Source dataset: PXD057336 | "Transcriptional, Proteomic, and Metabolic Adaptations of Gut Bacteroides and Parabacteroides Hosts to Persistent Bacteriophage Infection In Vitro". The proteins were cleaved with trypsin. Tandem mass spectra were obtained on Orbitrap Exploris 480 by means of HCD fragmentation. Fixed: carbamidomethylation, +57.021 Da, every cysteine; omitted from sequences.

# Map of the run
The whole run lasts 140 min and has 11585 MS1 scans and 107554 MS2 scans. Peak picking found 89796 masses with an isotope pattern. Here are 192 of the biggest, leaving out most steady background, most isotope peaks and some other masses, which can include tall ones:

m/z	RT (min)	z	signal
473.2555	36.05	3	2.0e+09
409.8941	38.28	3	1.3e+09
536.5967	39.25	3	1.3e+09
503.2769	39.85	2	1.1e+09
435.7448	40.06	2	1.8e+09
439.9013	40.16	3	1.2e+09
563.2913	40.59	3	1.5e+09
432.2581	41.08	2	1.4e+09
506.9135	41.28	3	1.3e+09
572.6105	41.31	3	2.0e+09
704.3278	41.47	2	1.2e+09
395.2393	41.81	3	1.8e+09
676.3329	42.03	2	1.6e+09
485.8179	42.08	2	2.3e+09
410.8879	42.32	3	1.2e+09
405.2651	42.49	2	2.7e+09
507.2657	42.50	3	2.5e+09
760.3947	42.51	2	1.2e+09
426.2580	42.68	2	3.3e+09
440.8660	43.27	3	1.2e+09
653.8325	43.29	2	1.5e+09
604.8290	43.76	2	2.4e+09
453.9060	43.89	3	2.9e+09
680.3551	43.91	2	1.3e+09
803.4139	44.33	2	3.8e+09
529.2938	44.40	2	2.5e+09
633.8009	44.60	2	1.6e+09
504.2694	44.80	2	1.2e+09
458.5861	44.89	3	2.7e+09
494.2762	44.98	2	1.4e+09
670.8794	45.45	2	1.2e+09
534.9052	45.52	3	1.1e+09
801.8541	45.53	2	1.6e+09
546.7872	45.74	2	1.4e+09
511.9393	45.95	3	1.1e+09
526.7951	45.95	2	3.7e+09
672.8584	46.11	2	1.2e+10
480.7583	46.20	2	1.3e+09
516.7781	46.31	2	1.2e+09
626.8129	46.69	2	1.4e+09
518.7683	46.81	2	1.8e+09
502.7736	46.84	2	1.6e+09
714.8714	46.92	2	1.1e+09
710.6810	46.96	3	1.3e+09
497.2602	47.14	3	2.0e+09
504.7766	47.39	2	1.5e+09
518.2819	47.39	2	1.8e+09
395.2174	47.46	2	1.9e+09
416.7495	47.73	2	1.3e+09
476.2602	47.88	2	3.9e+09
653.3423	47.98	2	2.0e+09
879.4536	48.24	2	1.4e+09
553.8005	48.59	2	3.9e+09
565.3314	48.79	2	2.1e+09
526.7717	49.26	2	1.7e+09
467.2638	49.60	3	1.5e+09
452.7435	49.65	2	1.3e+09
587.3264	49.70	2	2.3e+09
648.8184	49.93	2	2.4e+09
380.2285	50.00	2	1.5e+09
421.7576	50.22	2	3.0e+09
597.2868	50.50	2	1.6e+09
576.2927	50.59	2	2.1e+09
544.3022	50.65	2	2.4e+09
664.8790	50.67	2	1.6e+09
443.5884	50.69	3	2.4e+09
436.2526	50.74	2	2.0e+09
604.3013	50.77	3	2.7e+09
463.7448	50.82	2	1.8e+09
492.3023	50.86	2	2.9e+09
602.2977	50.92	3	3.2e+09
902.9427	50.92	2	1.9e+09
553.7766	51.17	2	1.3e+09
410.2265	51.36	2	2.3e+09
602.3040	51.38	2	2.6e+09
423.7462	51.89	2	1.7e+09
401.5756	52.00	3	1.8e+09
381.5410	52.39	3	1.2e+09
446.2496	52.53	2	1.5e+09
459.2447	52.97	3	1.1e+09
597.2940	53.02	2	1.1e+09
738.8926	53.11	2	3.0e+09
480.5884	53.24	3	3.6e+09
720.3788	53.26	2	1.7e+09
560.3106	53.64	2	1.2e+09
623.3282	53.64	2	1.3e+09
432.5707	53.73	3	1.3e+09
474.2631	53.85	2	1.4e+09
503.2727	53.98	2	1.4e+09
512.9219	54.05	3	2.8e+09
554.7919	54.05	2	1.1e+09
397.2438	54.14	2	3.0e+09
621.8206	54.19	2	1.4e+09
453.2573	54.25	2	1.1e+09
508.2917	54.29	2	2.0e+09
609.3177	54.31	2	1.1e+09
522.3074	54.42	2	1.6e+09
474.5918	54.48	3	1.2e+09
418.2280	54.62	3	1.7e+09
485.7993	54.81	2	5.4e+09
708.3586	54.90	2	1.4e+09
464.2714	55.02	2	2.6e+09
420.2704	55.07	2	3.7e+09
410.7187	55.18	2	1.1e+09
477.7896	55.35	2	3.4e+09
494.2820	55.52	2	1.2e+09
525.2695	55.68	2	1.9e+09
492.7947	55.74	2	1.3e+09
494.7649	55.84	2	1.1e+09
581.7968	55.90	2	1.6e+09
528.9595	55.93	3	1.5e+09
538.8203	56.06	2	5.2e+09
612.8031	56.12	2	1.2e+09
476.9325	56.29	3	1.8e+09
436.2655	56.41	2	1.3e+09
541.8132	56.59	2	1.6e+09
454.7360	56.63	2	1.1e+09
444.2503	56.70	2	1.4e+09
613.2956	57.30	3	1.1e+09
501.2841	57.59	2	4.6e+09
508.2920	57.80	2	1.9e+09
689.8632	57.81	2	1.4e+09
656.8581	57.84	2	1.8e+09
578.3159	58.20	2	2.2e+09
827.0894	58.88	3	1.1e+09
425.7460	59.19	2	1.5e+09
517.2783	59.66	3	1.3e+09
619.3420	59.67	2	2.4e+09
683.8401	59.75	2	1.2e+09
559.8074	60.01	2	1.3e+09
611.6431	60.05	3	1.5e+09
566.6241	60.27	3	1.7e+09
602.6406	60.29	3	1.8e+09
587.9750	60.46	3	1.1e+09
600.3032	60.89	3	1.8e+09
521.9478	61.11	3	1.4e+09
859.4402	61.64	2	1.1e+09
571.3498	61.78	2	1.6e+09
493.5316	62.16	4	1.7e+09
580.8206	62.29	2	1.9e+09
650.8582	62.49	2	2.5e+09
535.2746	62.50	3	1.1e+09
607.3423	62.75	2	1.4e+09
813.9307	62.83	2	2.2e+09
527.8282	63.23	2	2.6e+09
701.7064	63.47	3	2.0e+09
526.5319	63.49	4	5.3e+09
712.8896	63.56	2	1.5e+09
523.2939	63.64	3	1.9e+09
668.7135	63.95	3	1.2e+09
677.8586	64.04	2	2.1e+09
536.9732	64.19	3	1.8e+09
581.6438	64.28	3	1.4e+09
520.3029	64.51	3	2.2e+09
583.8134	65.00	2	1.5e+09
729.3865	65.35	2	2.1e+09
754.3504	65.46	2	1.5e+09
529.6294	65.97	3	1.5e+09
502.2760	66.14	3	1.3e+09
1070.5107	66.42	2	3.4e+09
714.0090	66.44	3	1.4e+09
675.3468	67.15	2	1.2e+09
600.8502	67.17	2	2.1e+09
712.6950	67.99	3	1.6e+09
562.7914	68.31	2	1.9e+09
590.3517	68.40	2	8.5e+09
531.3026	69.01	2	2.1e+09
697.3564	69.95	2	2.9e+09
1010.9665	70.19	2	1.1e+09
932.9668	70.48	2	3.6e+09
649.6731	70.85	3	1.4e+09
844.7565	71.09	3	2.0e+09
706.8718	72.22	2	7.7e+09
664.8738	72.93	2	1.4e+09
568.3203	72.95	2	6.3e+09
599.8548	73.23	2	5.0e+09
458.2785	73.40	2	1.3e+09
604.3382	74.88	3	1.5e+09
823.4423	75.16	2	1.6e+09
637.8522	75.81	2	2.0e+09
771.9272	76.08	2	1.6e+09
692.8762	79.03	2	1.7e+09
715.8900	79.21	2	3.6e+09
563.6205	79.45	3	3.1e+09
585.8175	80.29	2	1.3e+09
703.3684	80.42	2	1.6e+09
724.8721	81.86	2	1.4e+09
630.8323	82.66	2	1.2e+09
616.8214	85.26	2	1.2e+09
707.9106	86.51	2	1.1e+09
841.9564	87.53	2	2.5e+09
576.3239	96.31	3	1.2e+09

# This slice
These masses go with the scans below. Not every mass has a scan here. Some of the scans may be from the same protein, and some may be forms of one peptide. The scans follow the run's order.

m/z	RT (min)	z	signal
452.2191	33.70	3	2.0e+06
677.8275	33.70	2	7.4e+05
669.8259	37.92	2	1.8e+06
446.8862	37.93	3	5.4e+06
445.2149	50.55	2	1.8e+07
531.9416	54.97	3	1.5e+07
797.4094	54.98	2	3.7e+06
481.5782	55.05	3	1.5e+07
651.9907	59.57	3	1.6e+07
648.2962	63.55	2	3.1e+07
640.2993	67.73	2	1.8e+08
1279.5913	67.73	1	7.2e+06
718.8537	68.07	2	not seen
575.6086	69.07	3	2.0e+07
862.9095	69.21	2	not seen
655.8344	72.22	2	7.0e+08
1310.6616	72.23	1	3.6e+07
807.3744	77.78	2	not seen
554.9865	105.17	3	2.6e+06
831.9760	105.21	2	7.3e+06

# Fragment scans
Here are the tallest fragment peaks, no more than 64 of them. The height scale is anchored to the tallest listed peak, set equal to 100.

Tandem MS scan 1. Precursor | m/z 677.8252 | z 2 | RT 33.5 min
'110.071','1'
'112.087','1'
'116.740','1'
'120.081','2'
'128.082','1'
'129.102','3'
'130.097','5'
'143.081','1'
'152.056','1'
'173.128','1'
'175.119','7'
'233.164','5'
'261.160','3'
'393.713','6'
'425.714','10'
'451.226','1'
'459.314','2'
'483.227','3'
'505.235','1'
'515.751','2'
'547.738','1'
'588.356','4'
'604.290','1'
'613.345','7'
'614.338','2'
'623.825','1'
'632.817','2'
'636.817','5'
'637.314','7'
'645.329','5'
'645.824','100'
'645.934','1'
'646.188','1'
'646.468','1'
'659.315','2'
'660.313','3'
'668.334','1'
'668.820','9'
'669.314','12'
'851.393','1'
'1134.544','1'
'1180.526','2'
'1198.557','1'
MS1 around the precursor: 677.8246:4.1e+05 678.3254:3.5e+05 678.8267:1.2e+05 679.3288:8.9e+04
Putative IDs:
  FIEDM(+15.99)DEKRR: 0.99
Peak labels: 645.82 prec-CH4SO(2+), 669.31 prec-NH3(2+), 425.71 y_6(2+), 668.82 prec-H2O(2+), 175.12 y_1, 393.71 y_6-CH4SO(2+), 233.16 a_2, 588.36 y_4, 483.23 y_7(2+), 261.16 b_2, 1180.53 b_9, 459.31 y_3, 120.08 immonium F, 604.29 y_9(2+), 112.09 immonium R-NH3, 451.23 y_7-CH4SO(2+)

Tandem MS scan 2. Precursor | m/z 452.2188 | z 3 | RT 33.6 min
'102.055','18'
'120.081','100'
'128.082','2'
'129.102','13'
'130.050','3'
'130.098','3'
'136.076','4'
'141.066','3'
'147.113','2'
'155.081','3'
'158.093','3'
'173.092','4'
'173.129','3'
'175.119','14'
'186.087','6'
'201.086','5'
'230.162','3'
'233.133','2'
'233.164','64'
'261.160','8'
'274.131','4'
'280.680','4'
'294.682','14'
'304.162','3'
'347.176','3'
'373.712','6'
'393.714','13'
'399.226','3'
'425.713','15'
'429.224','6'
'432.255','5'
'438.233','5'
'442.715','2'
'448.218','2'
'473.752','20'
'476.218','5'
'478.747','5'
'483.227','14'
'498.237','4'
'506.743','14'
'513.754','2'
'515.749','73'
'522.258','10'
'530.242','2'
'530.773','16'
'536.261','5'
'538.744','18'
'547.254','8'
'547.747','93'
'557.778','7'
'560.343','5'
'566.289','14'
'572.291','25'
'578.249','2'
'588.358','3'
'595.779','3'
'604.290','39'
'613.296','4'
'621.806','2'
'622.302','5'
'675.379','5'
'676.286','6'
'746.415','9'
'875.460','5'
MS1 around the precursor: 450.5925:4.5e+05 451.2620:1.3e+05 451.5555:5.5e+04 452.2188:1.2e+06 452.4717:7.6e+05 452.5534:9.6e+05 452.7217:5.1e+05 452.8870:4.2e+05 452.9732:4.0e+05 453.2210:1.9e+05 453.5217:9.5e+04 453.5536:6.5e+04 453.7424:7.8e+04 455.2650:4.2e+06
The same neutral mass as scan 1, in a different charge state and at about the same time. The peaks in common include that scan's b_2, y_1, y_4, y_6(2+), y_7(2+) and y_9(2+).
Putative IDs:
  FIEDM(+15.99)DEKRR: 0.99
Peak labels: 120.08 immonium F, 547.75 y_8(2+), 515.75 y_8-CH4SO(2+), 233.16 a_2, 604.29 y_9(2+), 572.29 y_9-CH4SO(2+), 538.74 y_8-H2O(2+), 102.06 immonium E, 425.71 y_6(2+), 175.12 y_1, 483.23 y_7(2+), 294.68 y_4(2+), 393.71 y_6-CH4SO(2+), 261.16 b_2, 158.09 y_1-NH3, 595.78 y_9-NH3(2+), 588.36 y_4, 230.16 y_3(2+)

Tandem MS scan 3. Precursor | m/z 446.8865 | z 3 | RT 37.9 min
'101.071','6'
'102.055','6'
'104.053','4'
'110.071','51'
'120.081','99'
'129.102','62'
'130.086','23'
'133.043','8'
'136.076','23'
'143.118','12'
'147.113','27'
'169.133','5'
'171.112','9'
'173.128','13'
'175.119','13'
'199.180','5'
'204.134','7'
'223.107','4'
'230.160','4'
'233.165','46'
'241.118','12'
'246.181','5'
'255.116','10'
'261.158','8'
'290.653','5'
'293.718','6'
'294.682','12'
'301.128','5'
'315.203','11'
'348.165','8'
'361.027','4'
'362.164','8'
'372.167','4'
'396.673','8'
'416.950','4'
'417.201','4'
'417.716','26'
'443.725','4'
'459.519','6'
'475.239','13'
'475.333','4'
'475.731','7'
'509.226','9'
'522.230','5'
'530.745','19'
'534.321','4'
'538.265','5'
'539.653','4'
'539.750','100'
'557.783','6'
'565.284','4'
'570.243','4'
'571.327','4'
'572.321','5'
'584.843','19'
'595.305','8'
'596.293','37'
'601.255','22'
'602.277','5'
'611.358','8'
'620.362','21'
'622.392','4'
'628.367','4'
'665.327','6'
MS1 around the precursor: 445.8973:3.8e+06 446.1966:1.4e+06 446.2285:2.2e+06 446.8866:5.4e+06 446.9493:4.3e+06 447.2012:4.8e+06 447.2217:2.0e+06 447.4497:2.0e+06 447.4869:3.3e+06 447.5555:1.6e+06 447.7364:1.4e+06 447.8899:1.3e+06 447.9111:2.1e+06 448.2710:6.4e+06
Relative to scan 2, this peptide measures about 16.00 Da lighter. Recurring here: scan 2's b_2, y_1, y_3(2+) and y_4(2+). Shifted by that mass, divided by the ion's charge: that scan's y_6(2+) to 417.72, y_8(2+) to 539.75, y_9(2+) to 596.29.
Putative IDs:
  FIEDMDEKRR: 0.99
Peak labels: 539.75 y_8(2+), 120.08 immonium F, 233.17 a_2, 596.29 y_9(2+), 417.72 y_6(2+), 530.75 y_8-H2O(2+), 175.12 y_1, 294.68 y_4(2+), 261.16 b_2, 102.06 immonium E, 571.33 y_4-NH3, 104.05 immonium M, 230.16 y_3(2+)

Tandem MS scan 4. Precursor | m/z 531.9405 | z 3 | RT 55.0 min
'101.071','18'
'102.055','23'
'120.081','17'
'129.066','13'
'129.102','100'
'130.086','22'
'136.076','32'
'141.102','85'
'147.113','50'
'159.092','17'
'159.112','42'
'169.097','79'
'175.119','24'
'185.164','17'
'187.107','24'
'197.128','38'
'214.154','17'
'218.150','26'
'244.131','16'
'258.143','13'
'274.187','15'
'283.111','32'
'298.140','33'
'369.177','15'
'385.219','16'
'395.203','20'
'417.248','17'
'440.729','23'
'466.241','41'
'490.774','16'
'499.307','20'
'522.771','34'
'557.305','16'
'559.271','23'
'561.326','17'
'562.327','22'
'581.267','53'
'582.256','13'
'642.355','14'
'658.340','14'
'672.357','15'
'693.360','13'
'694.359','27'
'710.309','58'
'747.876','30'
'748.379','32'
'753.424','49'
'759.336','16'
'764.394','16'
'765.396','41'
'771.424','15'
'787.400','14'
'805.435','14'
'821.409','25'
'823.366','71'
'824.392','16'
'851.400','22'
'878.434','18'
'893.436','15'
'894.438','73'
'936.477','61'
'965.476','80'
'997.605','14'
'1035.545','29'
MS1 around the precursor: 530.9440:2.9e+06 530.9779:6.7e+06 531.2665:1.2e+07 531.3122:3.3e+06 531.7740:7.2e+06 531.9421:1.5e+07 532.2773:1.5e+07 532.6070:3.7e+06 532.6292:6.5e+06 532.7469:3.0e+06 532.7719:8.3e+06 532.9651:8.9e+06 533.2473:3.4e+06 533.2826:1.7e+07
Putative IDs:
  VSEDKVLIEDAGYR: 0.99
Peak labels: 169.10 b_2-H2O, 936.48 y_8, 710.31 y_6, 581.27 y_5, 159.11 a_2, 466.24 y_4, 298.14 b_3-H2O, 136.08 immonium Y, 748.38 y_13(2+) iso1, 747.88 y_13(2+), 1035.55 y_9, 187.11 b_2, 175.12 y_1, 559.27 b_5, 102.06 immonium E, 395.20 y_3, 771.42 b_7, 658.34 b_6

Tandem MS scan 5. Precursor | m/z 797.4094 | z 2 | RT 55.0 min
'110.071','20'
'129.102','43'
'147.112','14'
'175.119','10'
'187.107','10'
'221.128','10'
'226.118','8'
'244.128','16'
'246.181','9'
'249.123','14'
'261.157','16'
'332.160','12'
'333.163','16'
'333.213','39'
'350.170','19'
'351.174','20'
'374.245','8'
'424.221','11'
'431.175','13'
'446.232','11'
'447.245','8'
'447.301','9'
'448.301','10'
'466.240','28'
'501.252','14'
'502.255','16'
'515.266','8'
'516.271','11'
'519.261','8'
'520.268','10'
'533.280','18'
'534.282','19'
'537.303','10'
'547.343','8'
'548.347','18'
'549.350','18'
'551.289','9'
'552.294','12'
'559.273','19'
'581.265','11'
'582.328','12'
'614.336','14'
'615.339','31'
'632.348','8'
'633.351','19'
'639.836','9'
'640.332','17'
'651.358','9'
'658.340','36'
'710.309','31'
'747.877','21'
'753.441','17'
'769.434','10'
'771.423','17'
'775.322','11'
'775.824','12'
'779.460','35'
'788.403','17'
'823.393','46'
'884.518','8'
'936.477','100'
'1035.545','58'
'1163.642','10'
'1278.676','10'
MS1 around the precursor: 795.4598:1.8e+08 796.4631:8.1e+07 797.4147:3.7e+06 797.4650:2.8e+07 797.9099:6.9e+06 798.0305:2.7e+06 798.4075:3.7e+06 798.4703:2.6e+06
Same neutral mass as scan 4, in a different charge state and at about the same time. The peaks in common include scan 4's b_7, y_1, y_4, y_5, y_6, y_8, y_9 and y_13(2+).
Putative IDs:
  VSEDKVLIEDAGYR: 0.99
Peak labels: 936.48 y_8, 1035.55 y_9, 823.39 y_7, 658.34 b_6, 710.31 y_6, 466.24 y_4, 747.88 y_13(2+), 559.27 b_5, 788.40 prec-H2O(2+), 640.33 b_6-H2O, 771.42 b_7, 244.13 internal DK, 431.18 b_4, 582.33 y_10(2+), 581.27 y_5, 1278.68 y_11, 187.11 b_2, 1163.64 y_10, 175.12 y_1, 639.84 y_11(2+)

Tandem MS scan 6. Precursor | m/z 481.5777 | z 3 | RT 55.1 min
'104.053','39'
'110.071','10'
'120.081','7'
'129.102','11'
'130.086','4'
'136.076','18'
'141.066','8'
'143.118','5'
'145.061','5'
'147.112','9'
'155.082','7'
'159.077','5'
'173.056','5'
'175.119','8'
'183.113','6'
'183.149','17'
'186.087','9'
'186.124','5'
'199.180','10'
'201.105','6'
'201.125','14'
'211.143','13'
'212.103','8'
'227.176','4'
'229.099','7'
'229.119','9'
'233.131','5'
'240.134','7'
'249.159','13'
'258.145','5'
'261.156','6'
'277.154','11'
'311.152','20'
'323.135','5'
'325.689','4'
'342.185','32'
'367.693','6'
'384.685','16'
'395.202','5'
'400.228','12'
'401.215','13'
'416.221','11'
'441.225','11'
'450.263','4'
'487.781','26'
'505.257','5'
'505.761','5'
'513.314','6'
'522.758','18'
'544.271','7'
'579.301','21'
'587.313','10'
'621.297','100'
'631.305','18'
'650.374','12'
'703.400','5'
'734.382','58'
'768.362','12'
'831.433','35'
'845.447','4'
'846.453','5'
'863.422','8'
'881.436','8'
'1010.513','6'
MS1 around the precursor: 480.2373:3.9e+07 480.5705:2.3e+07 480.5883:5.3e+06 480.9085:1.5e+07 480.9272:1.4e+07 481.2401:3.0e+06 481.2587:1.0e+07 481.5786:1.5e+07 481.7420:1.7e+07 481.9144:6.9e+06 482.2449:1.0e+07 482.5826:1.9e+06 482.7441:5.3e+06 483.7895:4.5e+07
Putative IDs:
  DGIIYLHSGPEGGK: 0.99
Peak labels: 579.30 y_11(2+), 631.31 y_7, 136.08 immonium Y, 522.76 y_10(2+), 384.69 y_8(2+), 768.36 y_8, 129.10 y_1-H2O, 441.23 y_9(2+), 110.07 immonium H, 147.11 y_1, 881.44 y_9, 544.27 y_6, 261.16 y_3, 258.15 a_3, 173.06 b_2, 186.12 y_2-H2O, 145.06 a_2, 130.09 y_1-NH3
Probably co-isolated: MPLPEYGR (2+, m/z 481.74): 175.12 y_1, 229.10 b_2, 342.19 b_3, 395.20 y_3, 621.30 y_5, 734.38 y_6, 831.43 y_7

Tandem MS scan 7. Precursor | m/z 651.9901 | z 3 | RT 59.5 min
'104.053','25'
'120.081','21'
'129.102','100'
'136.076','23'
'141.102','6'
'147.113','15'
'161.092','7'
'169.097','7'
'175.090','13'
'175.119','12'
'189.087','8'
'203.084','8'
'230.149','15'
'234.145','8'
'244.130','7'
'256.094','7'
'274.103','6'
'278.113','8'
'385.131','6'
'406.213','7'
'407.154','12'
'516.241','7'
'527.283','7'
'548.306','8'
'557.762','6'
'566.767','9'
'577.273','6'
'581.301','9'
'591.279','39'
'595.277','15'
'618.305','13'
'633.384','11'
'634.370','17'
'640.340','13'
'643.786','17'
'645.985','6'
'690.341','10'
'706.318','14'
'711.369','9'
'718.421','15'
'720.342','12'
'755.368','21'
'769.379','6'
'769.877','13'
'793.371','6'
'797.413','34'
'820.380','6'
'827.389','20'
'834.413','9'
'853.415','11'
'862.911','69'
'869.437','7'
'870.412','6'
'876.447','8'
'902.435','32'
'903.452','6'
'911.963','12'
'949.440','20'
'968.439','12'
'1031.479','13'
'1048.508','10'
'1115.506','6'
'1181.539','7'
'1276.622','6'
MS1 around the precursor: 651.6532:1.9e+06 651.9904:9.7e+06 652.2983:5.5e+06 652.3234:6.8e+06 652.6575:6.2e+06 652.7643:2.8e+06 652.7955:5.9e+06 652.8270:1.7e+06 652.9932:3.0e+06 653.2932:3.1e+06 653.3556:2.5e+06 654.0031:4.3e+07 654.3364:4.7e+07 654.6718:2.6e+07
Putative IDs:
  TKADVYDLVDKEECLR: 0.99
Peak labels: 862.91 y_14(2+), 136.08 immonium Y, 949.44 y_7, 827.39 y_13(2+), 230.15 b_2, 706.32 y_5, 1031.48 y_8-NH3, 618.31 y_15(3+), 769.88 y_12(2+), 720.34 y_11(2+), 175.12 y_1, 1048.51 y_8, 834.41 y_6, 581.30 y_9(2+), 516.24 y_8-NH3(2+), 793.37 b_7, 577.27 y_4, 645.99 prec-H2O(3+), 1276.62 y_10
Probably co-isolated: TSFDYVPEM(+15.99)AK (2+, m/z 652.29): 147.11 y_1, 189.09 b_2, 591.28 y_5, 853.42 y_7, 968.44 y_8, 1115.51 y_9

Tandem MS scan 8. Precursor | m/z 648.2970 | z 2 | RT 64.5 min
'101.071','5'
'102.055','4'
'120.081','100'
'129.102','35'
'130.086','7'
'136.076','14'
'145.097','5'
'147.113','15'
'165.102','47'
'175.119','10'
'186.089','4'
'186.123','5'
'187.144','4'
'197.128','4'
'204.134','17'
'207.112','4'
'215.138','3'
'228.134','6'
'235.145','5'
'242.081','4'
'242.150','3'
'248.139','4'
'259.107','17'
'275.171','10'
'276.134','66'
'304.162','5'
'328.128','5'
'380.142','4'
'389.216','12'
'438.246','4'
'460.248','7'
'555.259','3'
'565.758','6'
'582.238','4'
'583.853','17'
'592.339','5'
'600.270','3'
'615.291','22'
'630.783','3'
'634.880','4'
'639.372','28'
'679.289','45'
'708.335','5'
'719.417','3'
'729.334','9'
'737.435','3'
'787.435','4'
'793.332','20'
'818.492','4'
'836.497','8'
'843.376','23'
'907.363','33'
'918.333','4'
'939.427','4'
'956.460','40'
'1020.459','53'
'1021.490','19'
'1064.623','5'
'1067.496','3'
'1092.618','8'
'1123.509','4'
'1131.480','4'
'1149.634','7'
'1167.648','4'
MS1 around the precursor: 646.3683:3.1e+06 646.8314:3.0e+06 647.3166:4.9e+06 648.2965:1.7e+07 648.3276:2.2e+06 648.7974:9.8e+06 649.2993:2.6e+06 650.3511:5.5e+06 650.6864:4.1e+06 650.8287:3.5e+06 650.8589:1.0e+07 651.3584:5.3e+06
Putative IDs:
  FQLNNPMM(+15.99)ER: 0.65
  FQLNNPM(+15.99)MER: 0.35
Peak labels for the leading candidate: 120.08 immonium F, 276.13 b_2, 1020.46 y_8, 679.29 y_5, 956.46 y_8-CH4SO, 843.38 y_7-CH4SO, 615.29 y_5-CH4SO, 793.33 y_6, 259.11 b_2-NH3, 389.22 b_3, 175.12 y_1, 729.33 y_6-CH4SO, 565.76 y_9-H2O(2+), 228.13 internal LN, 304.16 y_2, 101.07 immonium Q, 582.24 y_4, 248.14 a_2, 102.06 immonium E, 242.15 internal QL

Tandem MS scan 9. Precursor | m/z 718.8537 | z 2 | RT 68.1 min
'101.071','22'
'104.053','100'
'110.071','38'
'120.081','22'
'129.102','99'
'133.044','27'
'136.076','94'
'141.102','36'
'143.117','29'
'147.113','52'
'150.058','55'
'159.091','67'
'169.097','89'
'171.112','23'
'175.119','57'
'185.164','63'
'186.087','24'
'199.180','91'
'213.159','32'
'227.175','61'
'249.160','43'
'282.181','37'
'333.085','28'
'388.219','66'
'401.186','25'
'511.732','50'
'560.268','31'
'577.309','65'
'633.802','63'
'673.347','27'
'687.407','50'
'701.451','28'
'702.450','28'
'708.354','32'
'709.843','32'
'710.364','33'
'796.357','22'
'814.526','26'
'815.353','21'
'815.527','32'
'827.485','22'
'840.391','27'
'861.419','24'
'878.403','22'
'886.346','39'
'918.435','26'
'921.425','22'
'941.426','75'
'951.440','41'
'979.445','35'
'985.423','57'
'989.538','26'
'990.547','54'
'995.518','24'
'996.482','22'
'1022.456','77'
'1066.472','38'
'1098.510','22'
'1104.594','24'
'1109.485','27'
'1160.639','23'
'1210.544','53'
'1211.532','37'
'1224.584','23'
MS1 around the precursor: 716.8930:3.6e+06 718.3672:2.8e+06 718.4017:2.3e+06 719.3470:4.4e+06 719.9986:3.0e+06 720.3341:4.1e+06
Putative IDs:
  LLTSPEYDWQGK: 0.85
Peak labels: 129.10 y_1-H2O, 136.08 immonium Y, 199.18 a_2, 1022.46 y_8, 159.09 immonium W, 227.18 b_2, 1210.54 y_10, 147.11 y_1, 511.73 y_8(2+), 709.84 prec-H2O(2+), 1109.49 y_9, 101.07 immonium Q, 796.36 y_6

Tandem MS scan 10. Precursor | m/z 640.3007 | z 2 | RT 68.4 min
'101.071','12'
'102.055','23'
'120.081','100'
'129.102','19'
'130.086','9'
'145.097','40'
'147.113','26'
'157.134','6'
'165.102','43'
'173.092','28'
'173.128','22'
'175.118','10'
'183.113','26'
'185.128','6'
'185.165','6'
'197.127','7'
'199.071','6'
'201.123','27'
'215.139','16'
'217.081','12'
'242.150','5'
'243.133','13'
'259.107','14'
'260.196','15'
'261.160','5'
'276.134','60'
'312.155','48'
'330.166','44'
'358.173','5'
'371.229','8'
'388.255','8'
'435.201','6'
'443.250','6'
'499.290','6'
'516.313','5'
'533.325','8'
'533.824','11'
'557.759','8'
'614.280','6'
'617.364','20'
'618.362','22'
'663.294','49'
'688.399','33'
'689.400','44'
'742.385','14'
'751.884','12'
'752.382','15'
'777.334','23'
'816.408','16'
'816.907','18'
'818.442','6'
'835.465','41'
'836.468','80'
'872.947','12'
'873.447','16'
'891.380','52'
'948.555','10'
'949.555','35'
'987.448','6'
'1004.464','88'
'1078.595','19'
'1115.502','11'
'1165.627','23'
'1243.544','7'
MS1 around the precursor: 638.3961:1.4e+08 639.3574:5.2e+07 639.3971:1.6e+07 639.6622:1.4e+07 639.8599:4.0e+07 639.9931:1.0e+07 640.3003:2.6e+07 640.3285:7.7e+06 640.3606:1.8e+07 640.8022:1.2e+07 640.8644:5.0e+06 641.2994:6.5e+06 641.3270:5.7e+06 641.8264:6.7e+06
Putative IDs:
  FQLNNPMMER: 0.99
Peak labels: 120.08 immonium F, 1004.46 y_8, 276.13 b_2, 891.38 y_7, 663.29 y_5, 777.33 y_6, 102.06 immonium E, 259.11 b_2-NH3, 101.07 immonium Q, 1115.50 y_9-NH3, 175.12 y_1, 557.76 y_9-H2O(2+), 435.20 y_3
Probably co-isolated: LSELFATQQLK (2+, m/z 639.36): 147.11 y_1, 201.12 b_2, 260.20 y_2, 330.17 b_3, 388.26 y_3, 443.25 b_4, 516.31 y_4, 617.36 y_5, 688.40 y_6, 835.47 y_7, 948.56 y_8

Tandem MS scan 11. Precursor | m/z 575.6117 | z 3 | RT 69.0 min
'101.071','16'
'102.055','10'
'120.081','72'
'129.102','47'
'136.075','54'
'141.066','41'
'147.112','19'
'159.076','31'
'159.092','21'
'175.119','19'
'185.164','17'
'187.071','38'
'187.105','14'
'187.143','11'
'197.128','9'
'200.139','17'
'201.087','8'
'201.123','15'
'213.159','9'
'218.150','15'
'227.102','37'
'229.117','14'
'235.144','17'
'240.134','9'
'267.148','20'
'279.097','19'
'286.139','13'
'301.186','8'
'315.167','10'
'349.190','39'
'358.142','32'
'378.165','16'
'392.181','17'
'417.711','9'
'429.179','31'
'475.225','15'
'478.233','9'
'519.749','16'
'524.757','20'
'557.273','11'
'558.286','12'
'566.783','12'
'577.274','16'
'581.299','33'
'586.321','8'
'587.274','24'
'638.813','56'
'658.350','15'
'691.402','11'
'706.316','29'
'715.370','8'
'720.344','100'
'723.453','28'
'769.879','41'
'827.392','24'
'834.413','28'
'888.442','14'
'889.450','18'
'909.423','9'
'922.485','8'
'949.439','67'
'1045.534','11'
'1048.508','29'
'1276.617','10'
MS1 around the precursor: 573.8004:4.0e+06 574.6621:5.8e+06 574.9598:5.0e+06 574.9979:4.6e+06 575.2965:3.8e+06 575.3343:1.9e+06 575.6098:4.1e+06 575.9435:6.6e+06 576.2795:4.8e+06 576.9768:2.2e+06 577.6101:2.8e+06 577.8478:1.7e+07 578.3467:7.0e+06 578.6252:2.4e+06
Against scan 7, this peptide measures about 229.14 Da lighter. Shared peaks include scan 7's y_6, y_7, y_8, y_9(2+), y_10, y_11(2+), y_12(2+) and y_13(2+).
Putative IDs:
  ADVYDLVDKEECLR: 0.99
Peak labels: 720.34 y_11(2+), 949.44 y_7, 638.81 y_10(2+), 136.08 immonium Y, 769.88 y_12(2+), 187.07 b_2, 581.30 y_9(2+), 159.08 a_2, 1048.51 y_8, 706.32 y_5, 834.41 y_6, 827.39 y_13(2+), 524.76 y_8(2+), 175.12 y_1, 279.10 internal YD, 185.16 internal LV-CO, 392.18 internal YDL, 378.17 internal DVY, 577.27 y_4, 475.23 y_7(2+), 201.12 internal DL-CO, 229.12 internal DL, 286.14 b_3, 102.06 immonium E, 1276.62 y_10, 213.16 internal LV, 417.71 y_6(2+)

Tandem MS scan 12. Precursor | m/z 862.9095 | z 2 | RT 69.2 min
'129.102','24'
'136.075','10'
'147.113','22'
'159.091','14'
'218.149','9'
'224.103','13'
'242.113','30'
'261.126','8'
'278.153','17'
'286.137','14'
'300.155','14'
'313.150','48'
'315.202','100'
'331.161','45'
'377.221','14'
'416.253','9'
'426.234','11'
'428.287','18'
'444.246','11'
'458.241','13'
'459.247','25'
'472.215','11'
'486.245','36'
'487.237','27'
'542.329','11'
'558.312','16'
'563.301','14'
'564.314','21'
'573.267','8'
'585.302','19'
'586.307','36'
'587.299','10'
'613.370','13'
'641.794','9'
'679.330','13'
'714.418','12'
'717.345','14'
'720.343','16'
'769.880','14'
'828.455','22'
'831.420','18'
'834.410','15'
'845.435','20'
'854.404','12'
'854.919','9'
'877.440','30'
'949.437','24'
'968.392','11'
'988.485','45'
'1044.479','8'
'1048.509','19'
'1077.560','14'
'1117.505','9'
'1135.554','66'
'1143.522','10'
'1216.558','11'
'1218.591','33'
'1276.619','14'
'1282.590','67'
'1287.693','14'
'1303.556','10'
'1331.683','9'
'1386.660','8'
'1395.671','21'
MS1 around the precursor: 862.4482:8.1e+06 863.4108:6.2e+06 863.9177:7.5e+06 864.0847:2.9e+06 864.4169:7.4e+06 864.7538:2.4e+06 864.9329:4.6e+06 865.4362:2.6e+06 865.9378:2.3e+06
The same neutral mass as scan 11, at another charge and at about the same time. Shared peaks include scan 11's b_3, y_6, y_7, y_8, y_10, y_11(2+) and y_12(2+).
Putative IDs:
  ADVYDLVDKEECLR: 0.90
Peak labels: 949.44 y_7, 1048.51 y_8, 720.34 y_11(2+), 834.41 y_6, 286.14 b_3, 1276.62 y_10, 769.88 y_12(2+), 854.40 prec-NH3(2+), 136.08 immonium Y
Probably co-isolated: GTTAIM(+15.99)FCNTANLPAK (2+, m/z 863.41): 147.11 y_1, 218.15 y_2, 315.20 y_3, 331.16 b_4, 428.29 y_4, 444.25 b_5, 542.33 y_5, 828.46 y_8, 988.49 y_9, 1135.55 y_10, 1282.59 y_11, 1395.67 y_12

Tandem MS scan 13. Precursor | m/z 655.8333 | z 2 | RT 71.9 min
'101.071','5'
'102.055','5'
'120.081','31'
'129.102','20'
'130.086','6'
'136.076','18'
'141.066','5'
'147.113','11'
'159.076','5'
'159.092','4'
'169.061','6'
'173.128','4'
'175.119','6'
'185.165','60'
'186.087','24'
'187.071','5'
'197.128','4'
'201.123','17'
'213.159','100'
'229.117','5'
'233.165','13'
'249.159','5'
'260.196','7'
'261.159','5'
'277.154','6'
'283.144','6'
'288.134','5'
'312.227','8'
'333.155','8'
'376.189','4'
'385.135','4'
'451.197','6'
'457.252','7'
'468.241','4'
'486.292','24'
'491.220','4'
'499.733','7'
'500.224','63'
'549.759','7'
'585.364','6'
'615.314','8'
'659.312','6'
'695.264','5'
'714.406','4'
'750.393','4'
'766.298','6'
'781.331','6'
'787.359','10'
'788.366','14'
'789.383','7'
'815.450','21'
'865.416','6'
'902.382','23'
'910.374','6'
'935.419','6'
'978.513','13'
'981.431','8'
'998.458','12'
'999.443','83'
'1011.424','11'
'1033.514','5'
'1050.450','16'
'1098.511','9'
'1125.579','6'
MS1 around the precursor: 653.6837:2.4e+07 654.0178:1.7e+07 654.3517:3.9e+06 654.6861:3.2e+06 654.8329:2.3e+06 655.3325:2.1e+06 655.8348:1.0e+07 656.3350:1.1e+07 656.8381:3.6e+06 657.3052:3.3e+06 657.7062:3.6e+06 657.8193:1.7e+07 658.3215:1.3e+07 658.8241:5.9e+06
Putative IDs:
  ANFYTEVPELK: 0.99
Peak labels: 120.08 immonium F, 186.09 b_2, 486.29 y_4, 815.45 y_7, 129.10 y_1-H2O, 136.08 immonium Y, 978.51 y_8, 147.11 y_1, 333.16 b_3, 260.20 y_2, 1125.58 y_9, 130.09 y_1-NH3, 169.06 b_2-NH3, 585.36 y_5, 102.06 immonium E, 714.41 y_6
Probably co-isolated: VIVPNGDFYASK (2+, m/z 655.34): 213.16 b_2, 312.23 b_3, 615.31 y_5, 787.36 y_7, 998.46 y_9

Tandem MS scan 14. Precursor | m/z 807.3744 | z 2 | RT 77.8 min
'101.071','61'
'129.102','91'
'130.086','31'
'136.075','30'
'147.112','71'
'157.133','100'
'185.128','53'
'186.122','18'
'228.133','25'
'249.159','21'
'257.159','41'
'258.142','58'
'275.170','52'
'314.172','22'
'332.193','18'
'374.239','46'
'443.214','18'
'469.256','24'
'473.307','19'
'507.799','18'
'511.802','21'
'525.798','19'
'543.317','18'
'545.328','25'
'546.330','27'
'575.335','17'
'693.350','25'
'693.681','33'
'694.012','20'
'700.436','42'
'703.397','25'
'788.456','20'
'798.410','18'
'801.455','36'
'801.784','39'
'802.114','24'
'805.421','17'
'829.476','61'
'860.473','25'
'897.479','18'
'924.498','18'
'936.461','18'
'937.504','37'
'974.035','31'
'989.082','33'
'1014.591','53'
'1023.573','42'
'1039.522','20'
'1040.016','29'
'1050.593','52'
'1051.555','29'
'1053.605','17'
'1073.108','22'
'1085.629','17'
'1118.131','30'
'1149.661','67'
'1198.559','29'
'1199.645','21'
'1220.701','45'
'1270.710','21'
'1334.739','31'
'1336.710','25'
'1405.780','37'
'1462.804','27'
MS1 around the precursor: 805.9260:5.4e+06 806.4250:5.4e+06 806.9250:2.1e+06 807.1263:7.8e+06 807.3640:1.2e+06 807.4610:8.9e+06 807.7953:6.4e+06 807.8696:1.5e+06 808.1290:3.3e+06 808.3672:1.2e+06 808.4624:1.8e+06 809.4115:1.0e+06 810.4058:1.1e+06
Putative IDs:
  ASQEFDMCSIINAK: 0.90
Peak labels: 129.10 y_1-H2O, 147.11 y_1, 101.07 immonium Q, 130.09 y_1-NH3, 1198.56 y_10, 332.19 y_3, 936.46 y_8, 805.42 y_7
Probably co-isolated: AIEEPLRQIVANAGKEGAVVVQK (3+, m/z 807.13): 185.13 b_2, 275.17 y_2, 314.17 b_3, 374.24 y_3, 443.21 b_4, 473.31 y_4, 700.44 y_7, 829.48 y_8, 937.50 b_8, 1014.59 y_10, 1050.59 b_9, 1085.63 y_11, 1149.66 b_10, 1220.70 b_11, 1270.71 y_13, 1334.74 b_12, 1405.78 b_13, 1462.80 b_14

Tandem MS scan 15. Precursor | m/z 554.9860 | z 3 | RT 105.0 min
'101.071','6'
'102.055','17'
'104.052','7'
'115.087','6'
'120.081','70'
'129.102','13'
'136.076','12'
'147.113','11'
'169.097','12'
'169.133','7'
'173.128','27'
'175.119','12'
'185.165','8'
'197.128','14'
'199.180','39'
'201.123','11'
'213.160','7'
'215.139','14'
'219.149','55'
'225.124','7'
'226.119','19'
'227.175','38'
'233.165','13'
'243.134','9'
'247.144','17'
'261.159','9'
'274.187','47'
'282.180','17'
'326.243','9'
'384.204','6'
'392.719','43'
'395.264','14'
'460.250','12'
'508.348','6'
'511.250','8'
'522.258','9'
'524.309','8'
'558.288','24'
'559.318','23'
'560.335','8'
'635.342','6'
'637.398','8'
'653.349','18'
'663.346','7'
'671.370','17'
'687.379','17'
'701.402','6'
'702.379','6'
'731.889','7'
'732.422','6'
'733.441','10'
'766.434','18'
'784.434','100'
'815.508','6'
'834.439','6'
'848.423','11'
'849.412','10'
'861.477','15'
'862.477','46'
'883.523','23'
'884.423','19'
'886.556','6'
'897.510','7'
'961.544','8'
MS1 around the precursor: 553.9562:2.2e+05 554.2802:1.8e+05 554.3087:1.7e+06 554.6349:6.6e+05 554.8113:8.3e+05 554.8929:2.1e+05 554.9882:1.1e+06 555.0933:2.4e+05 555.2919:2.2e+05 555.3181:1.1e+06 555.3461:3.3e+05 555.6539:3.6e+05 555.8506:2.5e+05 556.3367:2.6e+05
Putative IDs:
  ELEPALLLPQVADVR: 0.99
Peak labels: 784.43 y_7, 274.19 y_2, 392.72 y_7(2+), 559.32 y_5, 653.35 b_6, 766.43 b_7, 102.06 a_1, 282.18 internal PAL, 687.38 y_6, 215.14 a_2, 395.26 internal PALL, 175.12 y_1, 460.25 y_4, 243.13 b_2, 522.26 b_5-H2O, 511.25 internal PQVAD, 225.12 b_2-H2O, 897.51 y_8, 101.07 immonium Q, 508.35 internal PALLL, 635.34 b_6-H2O, 384.20 y_7-NH3(2+)
Probably co-isolated: LLVILPEANK (2+, m/z 555.35): 147.11 y_1, 227.18 b_2, 326.24 b_3, 558.29 y_5, 671.37 y_6, 883.52 y_8

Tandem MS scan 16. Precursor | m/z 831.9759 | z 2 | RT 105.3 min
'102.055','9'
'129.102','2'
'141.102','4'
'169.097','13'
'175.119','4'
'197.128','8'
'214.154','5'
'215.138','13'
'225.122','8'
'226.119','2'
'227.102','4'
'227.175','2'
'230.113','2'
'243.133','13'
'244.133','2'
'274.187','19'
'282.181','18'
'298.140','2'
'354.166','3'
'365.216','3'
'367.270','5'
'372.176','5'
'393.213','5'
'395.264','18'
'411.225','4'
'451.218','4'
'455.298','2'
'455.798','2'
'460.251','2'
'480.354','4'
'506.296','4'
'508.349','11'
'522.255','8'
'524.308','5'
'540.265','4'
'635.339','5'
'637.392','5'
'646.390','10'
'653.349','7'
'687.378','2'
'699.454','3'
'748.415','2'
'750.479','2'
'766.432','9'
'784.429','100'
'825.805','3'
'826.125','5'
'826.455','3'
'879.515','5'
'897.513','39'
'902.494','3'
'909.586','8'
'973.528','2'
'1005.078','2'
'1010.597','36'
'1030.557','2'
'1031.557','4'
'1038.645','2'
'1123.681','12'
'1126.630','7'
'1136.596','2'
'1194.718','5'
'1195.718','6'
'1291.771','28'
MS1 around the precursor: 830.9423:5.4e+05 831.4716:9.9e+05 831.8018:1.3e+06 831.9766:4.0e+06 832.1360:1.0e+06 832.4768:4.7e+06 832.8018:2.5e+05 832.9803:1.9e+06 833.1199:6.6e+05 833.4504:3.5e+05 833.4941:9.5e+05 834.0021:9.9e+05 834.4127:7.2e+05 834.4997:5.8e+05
Same neutral mass as scan 15, at another charge and at about the same time. The peaks in common include that scan's b_6, b_7, y_1, y_2, y_4, y_6, y_7 and y_8.
Putative IDs:
  ELEPALLLPQVADVR: 0.99
Peak labels: 784.43 y_7, 897.51 y_8, 1010.60 y_9, 1291.77 y_12, 274.19 y_2, 395.26 internal PALL, 282.18 internal PAL, 215.14 a_2, 243.13 b_2, 169.10 internal PA, 1123.68 y_10, 508.35 internal PALLL, 646.39 y_12(2+), 102.06 a_1, 766.43 b_7, 225.12 b_2-H2O, 522.26 b_5-H2O, 653.35 b_6, 1195.72 y_11 iso1, 635.34 b_6-H2O, 372.18 b_3, 879.52 b_8, 1194.72 y_11, 451.22 b_4-H2O, 141.10 internal PA-CO, 411.23 internal LEPA, 175.12 y_1, 540.27 b_5, 227.10 internal EP, 354.17 b_3-H2O, 460.25 y_4, 748.42 b_7-H2O, 227.18 internal LL, 298.14 internal EPA, 687.38 y_6, 226.12 internal PQ

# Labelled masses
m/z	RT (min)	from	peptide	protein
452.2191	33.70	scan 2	FIEDM(+15.99)DEKRR	Pyridoxamine 5'-phosphate oxidase family protein (A0A415NB87)
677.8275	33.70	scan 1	FIEDM(+15.99)DEKRR	Pyridoxamine 5'-phosphate oxidase family protein (A0A415NB87)
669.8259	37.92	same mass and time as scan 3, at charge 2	FIEDMDEKRR	Pyridoxamine 5'-phosphate oxidase family protein (A0A415NB87)
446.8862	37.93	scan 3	FIEDMDEKRR	Pyridoxamine 5'-phosphate oxidase family protein (A0A415NB87)
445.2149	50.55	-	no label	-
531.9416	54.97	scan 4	VSEDKVLIEDAGYR	bioA
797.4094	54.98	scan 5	VSEDKVLIEDAGYR	bioA
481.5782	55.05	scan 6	DGIIYLHSGPEGGK	Pyridoxamine 5'-phosphate oxidase family protein (A0A415NB87)
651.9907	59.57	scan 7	TKADVYDLVDKEECLR	bioA
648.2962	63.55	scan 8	FQLNNPMM(+15.99)ER (site uncertain)	mmgC
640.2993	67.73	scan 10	FQLNNPMMER	mmgC
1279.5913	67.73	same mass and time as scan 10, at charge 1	FQLNNPMMER	mmgC
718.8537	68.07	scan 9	LLTSPEYDWQGK	bioA
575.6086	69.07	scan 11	ADVYDLVDKEECLR	bioA
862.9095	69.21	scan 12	ADVYDLVDKEECLR	bioA
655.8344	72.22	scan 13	ANFYTEVPELK	mmgC
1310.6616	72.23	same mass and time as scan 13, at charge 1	ANFYTEVPELK	mmgC
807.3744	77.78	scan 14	ASQEFDMCSIINAK	bioA
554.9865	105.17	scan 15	ELEPALLLPQVADVR	bioA
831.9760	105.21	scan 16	ELEPALLLPQVADVR	bioA

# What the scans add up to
- Scans 1, 2, 3 and 6: 2 peptides of Pyridoxamine 5'-phosphate oxidase family protein (DWZ95_07805, A0A415NB87, Bacteroides intestinalis). These scans cover residues 44-57 and 103-112 of its 158 residues.
- Scans 4, 5, 7, 9, 11, 12, 14, 15 and 16: 6 peptides of Multifunctional fusion protein (bioA, A0A415N1S5, Bacteroides intestinalis). These scans cover residues 45-58, 77-92, 305-318, 651-662 and 673-687 of its 752 residues.
- Scans 8, 10 and 13: 2 peptides of Acyl-CoA dehydrogenase (mmgC, A0A6N2VPT5, Bacteroides intestinalis). These scans cover residues 2-22 of its 568 residues.